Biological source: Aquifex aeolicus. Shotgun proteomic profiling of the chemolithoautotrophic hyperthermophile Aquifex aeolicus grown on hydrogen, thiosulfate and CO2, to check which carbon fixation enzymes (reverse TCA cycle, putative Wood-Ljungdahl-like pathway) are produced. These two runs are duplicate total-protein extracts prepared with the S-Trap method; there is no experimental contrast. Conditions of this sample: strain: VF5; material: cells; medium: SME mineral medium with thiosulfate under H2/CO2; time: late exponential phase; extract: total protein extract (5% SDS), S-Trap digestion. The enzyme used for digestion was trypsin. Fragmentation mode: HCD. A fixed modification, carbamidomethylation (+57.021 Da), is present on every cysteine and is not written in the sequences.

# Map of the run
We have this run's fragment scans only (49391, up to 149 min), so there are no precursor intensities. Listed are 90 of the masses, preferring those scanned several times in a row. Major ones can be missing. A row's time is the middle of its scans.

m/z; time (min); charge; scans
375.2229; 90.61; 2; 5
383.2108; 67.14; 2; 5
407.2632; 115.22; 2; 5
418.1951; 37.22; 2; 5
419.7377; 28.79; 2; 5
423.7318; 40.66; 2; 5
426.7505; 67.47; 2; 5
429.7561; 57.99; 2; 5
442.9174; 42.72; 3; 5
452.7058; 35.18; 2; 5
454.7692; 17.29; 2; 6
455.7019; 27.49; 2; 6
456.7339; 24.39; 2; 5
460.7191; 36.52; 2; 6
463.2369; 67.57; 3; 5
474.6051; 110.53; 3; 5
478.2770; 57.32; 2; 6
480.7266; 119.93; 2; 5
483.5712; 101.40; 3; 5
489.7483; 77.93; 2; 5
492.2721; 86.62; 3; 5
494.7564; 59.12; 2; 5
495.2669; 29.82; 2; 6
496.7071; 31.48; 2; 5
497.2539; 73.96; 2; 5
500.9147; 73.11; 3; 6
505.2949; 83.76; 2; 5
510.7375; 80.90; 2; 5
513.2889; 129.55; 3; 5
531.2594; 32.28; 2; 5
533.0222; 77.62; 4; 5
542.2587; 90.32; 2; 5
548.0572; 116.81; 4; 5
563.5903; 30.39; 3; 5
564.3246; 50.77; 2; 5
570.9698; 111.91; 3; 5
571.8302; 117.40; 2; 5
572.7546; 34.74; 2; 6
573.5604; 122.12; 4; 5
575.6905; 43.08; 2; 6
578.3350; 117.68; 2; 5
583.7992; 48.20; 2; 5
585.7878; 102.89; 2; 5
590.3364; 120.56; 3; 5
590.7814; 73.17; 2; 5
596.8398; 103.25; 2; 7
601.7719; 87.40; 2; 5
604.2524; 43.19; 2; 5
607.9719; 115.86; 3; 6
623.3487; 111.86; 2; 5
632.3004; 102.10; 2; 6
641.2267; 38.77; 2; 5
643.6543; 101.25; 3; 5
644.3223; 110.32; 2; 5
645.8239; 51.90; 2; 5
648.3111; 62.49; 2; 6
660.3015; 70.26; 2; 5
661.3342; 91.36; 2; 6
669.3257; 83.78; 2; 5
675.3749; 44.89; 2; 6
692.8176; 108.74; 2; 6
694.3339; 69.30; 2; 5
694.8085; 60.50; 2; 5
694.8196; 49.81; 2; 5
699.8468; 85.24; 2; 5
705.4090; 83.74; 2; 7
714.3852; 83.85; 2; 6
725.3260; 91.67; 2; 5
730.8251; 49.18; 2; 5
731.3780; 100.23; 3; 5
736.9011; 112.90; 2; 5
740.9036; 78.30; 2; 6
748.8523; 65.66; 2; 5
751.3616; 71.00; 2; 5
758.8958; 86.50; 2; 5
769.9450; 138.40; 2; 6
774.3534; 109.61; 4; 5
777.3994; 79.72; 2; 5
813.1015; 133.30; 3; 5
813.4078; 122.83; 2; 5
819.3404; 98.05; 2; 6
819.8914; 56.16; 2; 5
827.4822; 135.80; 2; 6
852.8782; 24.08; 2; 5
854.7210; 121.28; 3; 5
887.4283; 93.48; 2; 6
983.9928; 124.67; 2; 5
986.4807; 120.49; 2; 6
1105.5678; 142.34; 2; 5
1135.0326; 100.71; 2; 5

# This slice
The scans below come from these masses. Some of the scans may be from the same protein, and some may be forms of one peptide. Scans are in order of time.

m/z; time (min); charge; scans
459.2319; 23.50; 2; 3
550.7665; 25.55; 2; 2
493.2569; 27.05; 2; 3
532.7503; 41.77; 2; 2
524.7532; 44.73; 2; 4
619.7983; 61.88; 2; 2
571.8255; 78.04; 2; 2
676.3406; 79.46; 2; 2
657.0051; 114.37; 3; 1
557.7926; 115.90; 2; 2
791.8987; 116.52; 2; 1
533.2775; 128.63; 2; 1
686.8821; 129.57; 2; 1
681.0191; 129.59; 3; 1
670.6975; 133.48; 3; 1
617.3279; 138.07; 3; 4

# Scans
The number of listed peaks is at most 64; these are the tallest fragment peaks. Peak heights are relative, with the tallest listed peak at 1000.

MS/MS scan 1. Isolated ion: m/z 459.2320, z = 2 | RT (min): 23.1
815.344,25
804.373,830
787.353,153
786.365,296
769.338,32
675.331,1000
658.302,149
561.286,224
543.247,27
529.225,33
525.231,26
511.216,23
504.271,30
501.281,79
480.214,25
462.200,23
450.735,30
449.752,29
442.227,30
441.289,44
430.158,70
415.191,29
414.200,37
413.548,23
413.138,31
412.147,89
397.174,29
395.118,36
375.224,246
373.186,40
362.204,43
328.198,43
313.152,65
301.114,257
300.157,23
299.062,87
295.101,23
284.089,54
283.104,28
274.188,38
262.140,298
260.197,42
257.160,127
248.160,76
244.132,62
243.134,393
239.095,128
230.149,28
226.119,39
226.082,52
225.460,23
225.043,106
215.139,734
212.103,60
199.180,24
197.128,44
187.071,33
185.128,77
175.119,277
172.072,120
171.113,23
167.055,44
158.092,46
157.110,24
Interpretation: IENGEIDK [99%]
From: Small ribosomal subunit protein bS20 (rpsT, O67643)
Interpreted peaks: y2 262.140 | y3 375.224 | y4 504.271 | y5 561.286 | y6 675.331 | y7 804.373 | b2 243.134 | b4 414.200 | b5 543.247 | y2-H2O 244.132 | y6-NH3 658.302 | y7-H2O 786.365 | y7-NH3 787.353 | b4-NH3 397.174 | b5-H2O 525.231 | a2 215.139 | int. NG 172.072 | int. GE 187.071 | int. ENG-H2O 283.104 | int. GEI 300.157 | int. ENG 301.114 | int. ENGE 430.158

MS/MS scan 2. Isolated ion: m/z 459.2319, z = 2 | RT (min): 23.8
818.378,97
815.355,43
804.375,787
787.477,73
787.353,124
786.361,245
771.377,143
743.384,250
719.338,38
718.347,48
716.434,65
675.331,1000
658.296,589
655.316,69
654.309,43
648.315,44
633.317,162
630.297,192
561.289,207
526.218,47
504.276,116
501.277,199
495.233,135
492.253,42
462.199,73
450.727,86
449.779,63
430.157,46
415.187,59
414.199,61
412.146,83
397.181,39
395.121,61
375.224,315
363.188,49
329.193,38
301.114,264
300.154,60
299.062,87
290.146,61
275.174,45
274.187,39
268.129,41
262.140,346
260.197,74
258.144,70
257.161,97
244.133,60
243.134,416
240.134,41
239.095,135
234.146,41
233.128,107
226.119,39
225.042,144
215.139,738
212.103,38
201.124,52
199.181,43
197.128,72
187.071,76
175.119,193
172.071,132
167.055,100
The same precursor as scan 1. Shared peaks include scan 1's b2, b4, y2, y3, y5, y6 and y7.
Interpretation: IENGEIDK [99%]
From: Small ribosomal subunit protein bS20 (rpsT, O67643)
Interpreted peaks: y2 262.140 | y3 375.224 | y5 561.289 | y6 675.331 | y7 804.375 | b2 243.134 | b4 414.199 | y2-H2O 244.133 | y7-H2O 786.361 | y7-NH3 787.353 | b5-NH3 526.218 | a2 215.139 | int. NG 172.071 | int. GE 187.071 | int. GEI 300.154 | int. ENG 301.114 | int. ENGE 430.157

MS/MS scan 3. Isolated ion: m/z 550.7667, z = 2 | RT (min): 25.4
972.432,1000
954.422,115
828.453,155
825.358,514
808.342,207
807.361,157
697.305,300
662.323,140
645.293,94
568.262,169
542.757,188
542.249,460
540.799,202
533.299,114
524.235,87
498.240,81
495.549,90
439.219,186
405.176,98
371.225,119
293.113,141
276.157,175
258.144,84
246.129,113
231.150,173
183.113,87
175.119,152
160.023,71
Interpretation: KFQEEYEK [99%]
From: SurA N-terminal domain-containing protein (aq_1694, O67599)
Interpreted peaks: y2 276.157 | y3 439.219 | y4 568.262 | y5 697.305 | y6 825.358 | y7 972.432 | b7 954.422 | y2-H2O 258.144 | b5-NH3 645.293 | b6-H2O 807.361 | prec-NH3++ 542.249 | int. EY 293.113 | int. FQE 405.176

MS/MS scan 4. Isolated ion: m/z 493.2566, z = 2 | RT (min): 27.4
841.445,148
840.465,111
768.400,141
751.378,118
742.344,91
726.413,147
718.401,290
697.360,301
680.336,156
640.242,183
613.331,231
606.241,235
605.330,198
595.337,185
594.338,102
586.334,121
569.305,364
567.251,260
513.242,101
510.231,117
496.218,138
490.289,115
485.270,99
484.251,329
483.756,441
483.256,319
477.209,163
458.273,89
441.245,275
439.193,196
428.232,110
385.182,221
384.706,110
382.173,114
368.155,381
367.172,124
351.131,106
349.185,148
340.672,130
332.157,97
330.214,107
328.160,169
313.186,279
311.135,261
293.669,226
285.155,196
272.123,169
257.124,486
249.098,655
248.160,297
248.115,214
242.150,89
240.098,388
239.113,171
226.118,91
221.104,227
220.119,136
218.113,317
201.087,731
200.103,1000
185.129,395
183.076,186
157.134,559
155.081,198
Interpretation: ALQQQQAQA [99%]
From: Small ribosomal subunit protein bS20 (rpsT, O67643)
Interpreted peaks: y2 218.113 | b2 185.129 | b3 313.186 | b4 441.245 | b5 569.305 | b6 697.360 | b7 768.400 | y2-H2O 200.103 | y2-NH3 201.087 | y3-NH3 272.123 | b6-NH3 680.336 | b7-NH3 751.378 | a2 157.134 | prec-H2O++ 484.251 | int. QQA 328.160 | int. QQQ 385.182 | int. QQQQ 513.242

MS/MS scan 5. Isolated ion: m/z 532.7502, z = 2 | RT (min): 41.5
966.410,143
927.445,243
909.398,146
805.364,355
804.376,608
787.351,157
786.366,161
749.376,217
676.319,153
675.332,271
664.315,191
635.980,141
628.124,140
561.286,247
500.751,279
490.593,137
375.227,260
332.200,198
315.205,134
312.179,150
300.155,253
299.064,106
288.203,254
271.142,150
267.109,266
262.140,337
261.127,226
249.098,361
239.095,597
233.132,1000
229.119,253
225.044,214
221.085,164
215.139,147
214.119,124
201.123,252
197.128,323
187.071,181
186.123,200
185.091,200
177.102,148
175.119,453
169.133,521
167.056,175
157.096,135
Compared with scan 1, the neutral mass is about 147.04 Da heavier. Shared peaks include scan 1's y2, y3, y5, y6 and y7.
Interpretation: M[Oxidation]IENGEIDK [99%]
From: Small ribosomal subunit protein bS20 (rpsT, O67643)
Interpreted peaks: y2 262.140 | y3 375.227 | y5 561.286 | y6 675.332 | y7 804.376 | b2 261.127 | y7-H2O 786.366 | y7-NH3 787.351 | b2-CH4SO 197.128 | a2 233.132 | prec-CH4SO++ 500.751 | int. GEI 300.155

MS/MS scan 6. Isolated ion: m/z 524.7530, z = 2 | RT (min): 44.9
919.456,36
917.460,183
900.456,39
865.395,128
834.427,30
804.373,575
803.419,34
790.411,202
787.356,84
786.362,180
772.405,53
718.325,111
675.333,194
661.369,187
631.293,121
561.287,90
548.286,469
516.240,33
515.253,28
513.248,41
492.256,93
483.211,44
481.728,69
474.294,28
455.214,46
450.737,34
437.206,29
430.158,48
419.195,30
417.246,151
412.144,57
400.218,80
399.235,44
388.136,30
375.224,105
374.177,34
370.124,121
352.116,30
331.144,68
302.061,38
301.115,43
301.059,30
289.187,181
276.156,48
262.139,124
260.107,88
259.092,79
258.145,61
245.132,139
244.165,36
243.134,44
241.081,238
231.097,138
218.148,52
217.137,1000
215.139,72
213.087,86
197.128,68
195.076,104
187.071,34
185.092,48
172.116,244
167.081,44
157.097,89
Against scan 5, this peptide measures about 15.99 Da lighter. Recurring here: scan 5's y2, y3, y5, y6 and y7. Shifted by that mass: that scan's b2 to 245.132.
Interpretation: MIENGEIDK [99%]
From: Small ribosomal subunit protein bS20 (rpsT, O67643)
Interpreted peaks: y2 262.139 | y3 375.224 | y5 561.287 | y6 675.333 | y7 804.373 | y8 917.460 | b2 245.132 | b3 374.177 | b7 787.356 | y7-H2O 786.362 | a2 217.137 | prec-NH3++ 516.240 | int. ENG 301.115 | int. ENGE 430.158

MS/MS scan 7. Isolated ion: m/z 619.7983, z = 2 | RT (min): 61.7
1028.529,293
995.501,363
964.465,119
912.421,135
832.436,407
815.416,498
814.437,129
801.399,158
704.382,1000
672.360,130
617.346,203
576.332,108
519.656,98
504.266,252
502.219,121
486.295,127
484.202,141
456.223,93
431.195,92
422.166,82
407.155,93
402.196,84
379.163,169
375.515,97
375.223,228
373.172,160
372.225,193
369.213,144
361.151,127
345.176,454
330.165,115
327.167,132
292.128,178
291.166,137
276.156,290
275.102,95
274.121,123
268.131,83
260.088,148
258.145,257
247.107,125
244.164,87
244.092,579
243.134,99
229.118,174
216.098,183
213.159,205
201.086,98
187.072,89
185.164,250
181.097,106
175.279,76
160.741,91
Interpretation: GGEYQSLEVEK [99%]
From: SurA N-terminal domain-containing protein (aq_1694, O67599)
Interpreted peaks: y2 276.156 | y3 375.223 | y4 504.266 | y5 617.346 | y6 704.382 | y7 832.436 | y8 995.501 | b3 244.092 | b4 407.155 | y2-H2O 258.145 | y7-H2O 814.437 | y7-NH3 815.416 | a3 216.098 | a4 379.163 | int. GE 187.072 | int. EV 229.118 | int. LE 243.134 | int. YQ 292.128 | int. SLE 330.165

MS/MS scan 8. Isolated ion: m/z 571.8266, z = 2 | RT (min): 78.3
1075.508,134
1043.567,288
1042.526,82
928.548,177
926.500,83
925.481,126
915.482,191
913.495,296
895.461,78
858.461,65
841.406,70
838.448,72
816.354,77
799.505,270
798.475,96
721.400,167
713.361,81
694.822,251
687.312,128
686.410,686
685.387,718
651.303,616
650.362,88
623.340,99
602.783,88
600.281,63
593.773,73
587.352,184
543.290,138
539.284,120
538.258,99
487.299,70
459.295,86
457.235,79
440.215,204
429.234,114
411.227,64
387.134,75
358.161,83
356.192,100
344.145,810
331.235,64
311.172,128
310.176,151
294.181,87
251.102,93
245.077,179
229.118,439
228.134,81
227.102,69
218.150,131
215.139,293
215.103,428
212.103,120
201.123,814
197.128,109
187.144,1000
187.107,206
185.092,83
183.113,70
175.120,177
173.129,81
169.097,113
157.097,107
Interpretation: VDEIVQQIAK [99%]
From: SurA N-terminal domain-containing protein (aq_1694, O67599)
Interpreted peaks: y2 218.150 | y3 331.235 | y4 459.295 | y5 587.352 | y5++ 294.181 | y6 686.410 | y7 799.505 | y8 928.548 | y9 1043.567 | b2 215.103 | b3 344.145 | b4 457.235 | y2-NH3 201.123 | a2 187.107 | a4 429.234 | int. VQQ 356.192 | int. DEI 358.161
Probably co-isolated: TIISPECGHAYQAIR/3 at m/z 572.62, with y1 175.120 | b2 215.139 | y4 487.299 | y5 650.362 | y6 721.400 | y7 858.461 | y8 915.482 | y9 1075.508

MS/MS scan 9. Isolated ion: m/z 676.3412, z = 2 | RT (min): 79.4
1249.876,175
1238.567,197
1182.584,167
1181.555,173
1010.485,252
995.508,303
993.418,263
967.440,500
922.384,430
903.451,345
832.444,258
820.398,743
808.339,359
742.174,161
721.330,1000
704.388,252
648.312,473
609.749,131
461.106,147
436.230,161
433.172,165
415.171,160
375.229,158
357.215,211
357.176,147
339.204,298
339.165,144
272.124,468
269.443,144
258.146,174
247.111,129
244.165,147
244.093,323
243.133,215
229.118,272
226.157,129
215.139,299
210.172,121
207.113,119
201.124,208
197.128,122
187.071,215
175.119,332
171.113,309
Relative to scan 7, the neutral mass is about 113.09 Da heavier. The peaks in common include scan 7's y3, y6, y7 and y8. Moved by the same mass: scan 7's b3 to 357.176 (b4 here).
Interpretation: LGGEYQSLEVEK [99%]
From: SurA N-terminal domain-containing protein (aq_1694, O67599)
Interpreted peaks: y3 375.229 | y6 704.388 | y7 832.444 | y8 995.508 | y10 1181.555 | y11 1238.567 | b2 171.113 | b4 357.176 | y2-H2O 258.146 | y3-H2O 357.215 | b4-H2O 339.165 | int. GGE 244.093

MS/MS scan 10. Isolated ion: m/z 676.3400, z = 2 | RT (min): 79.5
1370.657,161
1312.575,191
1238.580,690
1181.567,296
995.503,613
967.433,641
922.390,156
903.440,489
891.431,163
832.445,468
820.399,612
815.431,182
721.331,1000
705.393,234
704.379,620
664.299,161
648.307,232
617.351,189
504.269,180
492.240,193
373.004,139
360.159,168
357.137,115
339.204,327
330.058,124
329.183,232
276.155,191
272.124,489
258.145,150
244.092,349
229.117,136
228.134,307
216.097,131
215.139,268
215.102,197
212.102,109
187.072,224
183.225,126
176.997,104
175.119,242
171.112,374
Same precursor as scan 9 and at about the same time. Shared peaks include scan 9's b2, y6, y7, y8, y10 and y11.
Interpretation: LGGEYQSLEVEK [99%]
From: SurA N-terminal domain-containing protein (aq_1694, O67599)
Interpreted peaks: y2 276.155 | y4 504.269 | y5 617.351 | y6 704.379 | y7 832.445 | y8 995.503 | y10 1181.567 | y11 1238.580 | b2 171.112 | b3 228.134 | b6 648.307 | y2-H2O 258.145 | int. GGE 244.092 | int. QSL 329.183

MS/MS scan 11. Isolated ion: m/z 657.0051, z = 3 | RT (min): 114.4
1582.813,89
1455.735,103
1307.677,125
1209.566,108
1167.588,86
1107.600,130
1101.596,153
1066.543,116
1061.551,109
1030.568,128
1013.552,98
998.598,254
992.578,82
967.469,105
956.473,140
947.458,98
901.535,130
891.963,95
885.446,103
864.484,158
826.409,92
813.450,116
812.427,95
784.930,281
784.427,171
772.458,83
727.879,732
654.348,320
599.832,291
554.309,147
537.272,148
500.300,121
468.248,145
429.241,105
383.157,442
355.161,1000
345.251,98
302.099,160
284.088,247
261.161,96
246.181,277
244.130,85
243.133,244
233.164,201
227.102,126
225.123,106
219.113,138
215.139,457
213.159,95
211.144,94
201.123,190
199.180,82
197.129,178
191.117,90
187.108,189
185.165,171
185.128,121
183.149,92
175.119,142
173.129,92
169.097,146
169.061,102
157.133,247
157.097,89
Interpretation: EGDVIFAEDKDQIYVVK via the M+1 peak [99%]
From: SurA N-terminal domain-containing protein (aq_1694, O67599)
Interpreted peaks: y2 246.181 | y3 345.251 | y3++ 173.129 | y7 864.484 | y8 992.578 | y9 1107.600 | y9++ 554.309 | y11 1307.677 | y11++ 654.348 | y12++ 727.879 | y13++ 784.427 | b3 302.099 | b2-H2O 169.061 | b3-H2O 284.088 | b4-H2O 383.157 | y13++ isotope 784.930

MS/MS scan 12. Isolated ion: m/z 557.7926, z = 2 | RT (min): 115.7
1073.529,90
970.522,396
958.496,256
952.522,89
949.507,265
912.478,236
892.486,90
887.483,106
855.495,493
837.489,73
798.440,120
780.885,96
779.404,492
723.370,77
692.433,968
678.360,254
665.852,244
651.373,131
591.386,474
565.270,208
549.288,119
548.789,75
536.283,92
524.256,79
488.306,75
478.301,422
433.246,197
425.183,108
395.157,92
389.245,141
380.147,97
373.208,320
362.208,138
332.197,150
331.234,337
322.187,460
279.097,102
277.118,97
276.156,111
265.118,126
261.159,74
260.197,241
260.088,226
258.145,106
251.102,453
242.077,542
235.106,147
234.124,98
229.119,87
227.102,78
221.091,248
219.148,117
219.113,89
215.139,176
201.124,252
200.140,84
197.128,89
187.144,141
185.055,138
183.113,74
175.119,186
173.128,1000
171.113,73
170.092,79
Interpretation: YGLTLQDFR via the M+2 peak [99%]
From: SurA N-terminal domain-containing protein (aq_1694, O67599)
Interpreted peaks: y1 175.119 | y2 322.187 | y4 565.270 | y5 678.360 | y6 779.404 | y7 892.486 | y8 949.507 | b2 221.091

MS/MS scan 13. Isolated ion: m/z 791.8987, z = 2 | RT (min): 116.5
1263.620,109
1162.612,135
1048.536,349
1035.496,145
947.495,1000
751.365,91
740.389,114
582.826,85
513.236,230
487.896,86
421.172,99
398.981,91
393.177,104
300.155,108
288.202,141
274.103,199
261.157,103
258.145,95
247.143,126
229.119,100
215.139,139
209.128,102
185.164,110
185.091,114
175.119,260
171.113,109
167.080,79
Interpretation: SGEFLTPVYNGEIR via the M+1 peak [99%]
From: Uncharacterized protein aq_1220 (aq_1220, O67270)
Interpreted peaks: y1 175.119 | y2 288.202 | y6 751.365 | y8 947.495 | y9 1048.536 | b3 274.103 | b4 421.172 | a4 393.177 | int. LT 215.139 | int. FL 261.157 | int. GEI 300.155

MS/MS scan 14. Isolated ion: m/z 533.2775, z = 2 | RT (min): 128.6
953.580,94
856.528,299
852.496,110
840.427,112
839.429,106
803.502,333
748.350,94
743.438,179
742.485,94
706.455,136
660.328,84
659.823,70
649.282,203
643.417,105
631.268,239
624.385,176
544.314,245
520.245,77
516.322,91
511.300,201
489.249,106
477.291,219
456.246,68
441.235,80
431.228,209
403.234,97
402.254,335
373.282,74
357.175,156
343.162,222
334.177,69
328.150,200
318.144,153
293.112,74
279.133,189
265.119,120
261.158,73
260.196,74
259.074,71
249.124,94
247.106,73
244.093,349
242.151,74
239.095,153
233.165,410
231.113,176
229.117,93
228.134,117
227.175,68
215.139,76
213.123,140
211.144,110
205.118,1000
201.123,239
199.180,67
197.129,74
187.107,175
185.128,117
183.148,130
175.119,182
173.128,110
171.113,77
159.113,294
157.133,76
Interpretation: EYINEVISV [99%]
From: Small ribosomal subunit protein bS20 (rpsT, O67643)
Interpreted peaks: y2 205.118 | b2 293.112 | b4 520.245 | b5 649.282 | b6 748.350 | y2-H2O 187.107 | b5-H2O 631.268 | a2 265.119

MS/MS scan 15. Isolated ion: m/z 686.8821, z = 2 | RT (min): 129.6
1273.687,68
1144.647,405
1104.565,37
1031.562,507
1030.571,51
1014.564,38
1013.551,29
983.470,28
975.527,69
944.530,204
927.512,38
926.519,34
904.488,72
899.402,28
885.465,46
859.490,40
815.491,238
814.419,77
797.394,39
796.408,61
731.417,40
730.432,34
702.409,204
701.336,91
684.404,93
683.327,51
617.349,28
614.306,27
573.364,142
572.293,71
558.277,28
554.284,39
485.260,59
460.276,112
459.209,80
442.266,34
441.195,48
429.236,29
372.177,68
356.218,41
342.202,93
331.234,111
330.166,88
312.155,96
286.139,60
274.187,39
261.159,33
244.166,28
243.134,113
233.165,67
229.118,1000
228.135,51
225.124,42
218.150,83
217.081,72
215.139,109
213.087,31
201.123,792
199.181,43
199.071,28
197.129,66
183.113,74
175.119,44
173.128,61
Interpretation: VELSEIELELAK [99%]
From: SurA N-terminal domain-containing protein (aq_1694, O67599)
Interpreted peaks: y2 218.150 | y3 331.234 | y4 460.276 | y5 573.364 | y6 702.409 | y7 815.491 | y8 944.530 | y9 1031.562 | y10 1144.647 | y11 1273.687 | b2 229.118 | b3 342.202 | b4 429.236 | b5 558.277 | y4-H2O 442.266 | y8-H2O 926.519 | y9-H2O 1013.551 | a2 201.123 | int. SE-H2O 199.071 | int. EL-CO 215.139 | int. SE 217.081 | int. EL-H2O 225.124 | int. EL 243.134 | int. ELS-H2O 312.155 | int. ELS 330.166 | int. IEL 356.218 | int. EIE 372.177 | int. ELSE 459.209 | int. EIEL 485.260

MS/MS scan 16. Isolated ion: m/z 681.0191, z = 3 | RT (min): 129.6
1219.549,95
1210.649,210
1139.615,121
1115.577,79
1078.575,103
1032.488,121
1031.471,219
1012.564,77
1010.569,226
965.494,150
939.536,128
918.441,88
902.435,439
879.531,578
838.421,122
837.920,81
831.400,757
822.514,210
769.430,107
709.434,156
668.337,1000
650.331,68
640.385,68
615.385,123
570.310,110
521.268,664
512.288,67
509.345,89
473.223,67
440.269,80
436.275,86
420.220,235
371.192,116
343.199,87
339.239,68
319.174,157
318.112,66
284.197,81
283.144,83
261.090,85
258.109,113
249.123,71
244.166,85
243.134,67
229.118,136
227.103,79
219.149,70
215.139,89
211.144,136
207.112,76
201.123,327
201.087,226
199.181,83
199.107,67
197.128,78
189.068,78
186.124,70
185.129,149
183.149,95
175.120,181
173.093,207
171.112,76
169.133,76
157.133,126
Interpretation: AEGIKPIIGMEAYFTTGSR [99%]
From: DNA polymerase III subunit alpha (dnaE, O67125)
Interpreted peaks: y1 175.120 | y3 319.174 | y4 420.220 | y5 521.268 | y6 668.337 | y7 831.400 | y8 902.435 | y9 1031.471 | y11 1219.549 | b2 201.087 | b3 258.109 | b4 371.192 | b8 822.514 | b9 879.531 | b9++ 440.269 | b10 1010.569 | b11 1139.615 | b11++ 570.310 | b12 1210.649 | y6-H2O 650.331 | a2 173.093 | a4 343.199 | int. GI 171.112 | int. PI-CO 183.149 | int. GM 189.068 | int. PI 211.144 | int. FT 249.123 | int. ME 261.090 | int. IIG 284.197 | int. GME 318.112 | int. IKP 339.239 | int. PIIGM 512.288

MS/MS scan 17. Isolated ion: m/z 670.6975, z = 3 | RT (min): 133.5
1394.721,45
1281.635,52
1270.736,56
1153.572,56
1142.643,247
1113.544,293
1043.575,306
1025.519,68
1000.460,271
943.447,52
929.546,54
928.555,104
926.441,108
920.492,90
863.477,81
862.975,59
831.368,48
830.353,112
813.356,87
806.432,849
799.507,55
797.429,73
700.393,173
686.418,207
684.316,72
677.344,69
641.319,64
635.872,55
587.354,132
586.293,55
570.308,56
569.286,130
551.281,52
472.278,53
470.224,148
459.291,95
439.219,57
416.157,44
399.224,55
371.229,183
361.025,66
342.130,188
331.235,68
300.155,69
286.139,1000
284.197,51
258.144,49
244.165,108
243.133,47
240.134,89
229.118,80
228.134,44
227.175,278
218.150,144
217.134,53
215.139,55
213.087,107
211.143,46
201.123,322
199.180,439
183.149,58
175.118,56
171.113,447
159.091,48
Against scan 8, this peptide measures about 867.43 Da heavier. Recurring here: scan 8's y2, y3, y4, y5, y6, y7, y8 and y9.
Interpretation: GIDIPDEKVDEIVQQIAK [99%]
From: SurA N-terminal domain-containing protein (aq_1694, O67599)
Interpreted peaks: y2 218.150 | y3 331.235 | y4 459.291 | y5 587.354 | y6 686.418 | y7 799.507 | y8 928.555 | y9 1043.575 | y10 1142.643 | y11 1270.736 | y11++ 635.872 | y12++ 700.393 | y14++ 806.432 | y15++ 862.975 | y16++ 920.492 | b2 171.113 | b3 286.139 | b4 399.224 | y2-NH3 201.123 | y14-H2O++ 797.429 | a3 258.144 | a4 371.229 | int. IP-CO 183.149 | int. IP 211.143 | int. PD 213.087 | int. EI-CO 215.139 | int. VQ 228.134 | int. ID 229.118 | int. EI 243.133 | int. PDE 342.130 | int. PDEK 470.224 | int. PDEKVD 684.316 | y15++ isotope 863.477

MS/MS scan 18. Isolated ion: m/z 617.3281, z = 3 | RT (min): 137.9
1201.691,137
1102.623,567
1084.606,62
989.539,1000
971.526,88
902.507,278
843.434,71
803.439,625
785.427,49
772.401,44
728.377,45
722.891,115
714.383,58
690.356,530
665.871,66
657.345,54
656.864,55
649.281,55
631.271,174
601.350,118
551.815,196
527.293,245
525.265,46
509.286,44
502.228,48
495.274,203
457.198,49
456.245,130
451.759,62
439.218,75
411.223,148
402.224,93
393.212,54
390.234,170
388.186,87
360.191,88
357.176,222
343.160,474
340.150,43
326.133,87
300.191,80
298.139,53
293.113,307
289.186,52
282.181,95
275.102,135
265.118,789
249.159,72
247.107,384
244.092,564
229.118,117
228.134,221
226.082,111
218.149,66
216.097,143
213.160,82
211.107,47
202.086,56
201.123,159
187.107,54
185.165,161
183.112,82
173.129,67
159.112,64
Relative to scan 14, this peptide measures about 784.42 Da heavier. Recurring here: scan 14's b2 and b5. Shifted by that mass: scan 14's y2 to 989.539 (y9 here).
Interpretation: EYINEVISVIYHTAAK [99%]
From: Small ribosomal subunit protein bS20 (rpsT, O67643)
Interpreted peaks: y2 218.149 | y3 289.186 | y4 390.234 | y5 527.293 | y6 690.356 | y7 803.439 | y7++ 402.224 | y8 902.507 | y8++ 451.759 | y9 989.539 | y9++ 495.274 | y10 1102.623 | y10++ 551.815 | y11 1201.691 | y11++ 601.350 | y12++ 665.871 | y13++ 722.891 | b2 293.113 | b5 649.281 | y2-NH3 201.123 | y4-NH3++ 187.107 | y5-H2O 509.286 | y7-H2O 785.427 | y9-H2O 971.526 | y10-H2O 1084.606 | y12-H2O++ 656.864 | y13-NH3++ 714.383 | b2-H2O 275.102 | b3-H2O 388.186 | b4-H2O 502.228 | b5-H2O 631.271 | a2 265.118 | int. VI-CO 185.165 | int. EV-H2O 211.107 | int. VI 213.160 | int. NE-CO 216.097 | int. NE-H2O 226.082 | int. IN 228.134 | int. EV 229.118 | int. NE 244.092 | int. VIS-H2O 282.181 | int. VIS 300.191 | int. NEV 343.160 | int. INE 357.176 | int. INEV 456.245

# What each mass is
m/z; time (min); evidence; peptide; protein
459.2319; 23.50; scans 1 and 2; IENGEIDK; rpsT
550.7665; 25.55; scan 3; KFQEEYEK; SurA N-terminal domain-containing protein (O67599)
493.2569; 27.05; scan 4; ALQQQQAQA; rpsT
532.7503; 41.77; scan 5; M[Oxidation]IENGEIDK; rpsT
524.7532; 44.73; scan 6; MIENGEIDK; rpsT
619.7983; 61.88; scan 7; GGEYQSLEVEK; SurA N-terminal domain-containing protein (O67599)
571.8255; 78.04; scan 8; VDEIVQQIAK; SurA N-terminal domain-containing protein (O67599)
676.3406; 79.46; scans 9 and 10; LGGEYQSLEVEK; SurA N-terminal domain-containing protein (O67599)
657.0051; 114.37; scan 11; EGDVIFAEDKDQIYVVK via the M+1 peak; SurA N-terminal domain-containing protein (O67599)
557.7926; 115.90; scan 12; YGLTLQDFR via the M+2 peak; SurA N-terminal domain-containing protein (O67599)
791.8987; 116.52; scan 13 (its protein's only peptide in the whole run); SGEFLTPVYNGEIR via the M+1 peak; aq_1220 (rests on one peptide)
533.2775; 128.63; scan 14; EYINEVISV; rpsT
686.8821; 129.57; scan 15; VELSEIELELAK; SurA N-terminal domain-containing protein (O67599)
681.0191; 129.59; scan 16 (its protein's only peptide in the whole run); AEGIKPIIGMEAYFTTGSR; dnaE (rests on one peptide)
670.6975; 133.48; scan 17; GIDIPDEKVDEIVQQIAK; SurA N-terminal domain-containing protein (O67599)
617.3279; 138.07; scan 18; EYINEVISVIYHTAAK; rpsT

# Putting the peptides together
- Scans 1, 2, 4, 5, 6, 14 and 18: 5 peptides of Small ribosomal subunit protein bS20 (rpsT, O67643). These scans cover residues 38-46, 49-64 and 86-94 of its 94 residues.
- Scans 3, 7, 8, 9, 10, 11, 12, 15 and 17: 8 peptides of SurA N-terminal domain-containing protein (aq_1694, O67599). These scans cover residues 32-49, 65-73, 94-105, 148-159, 175-191 and 215-222 of its 237 residues.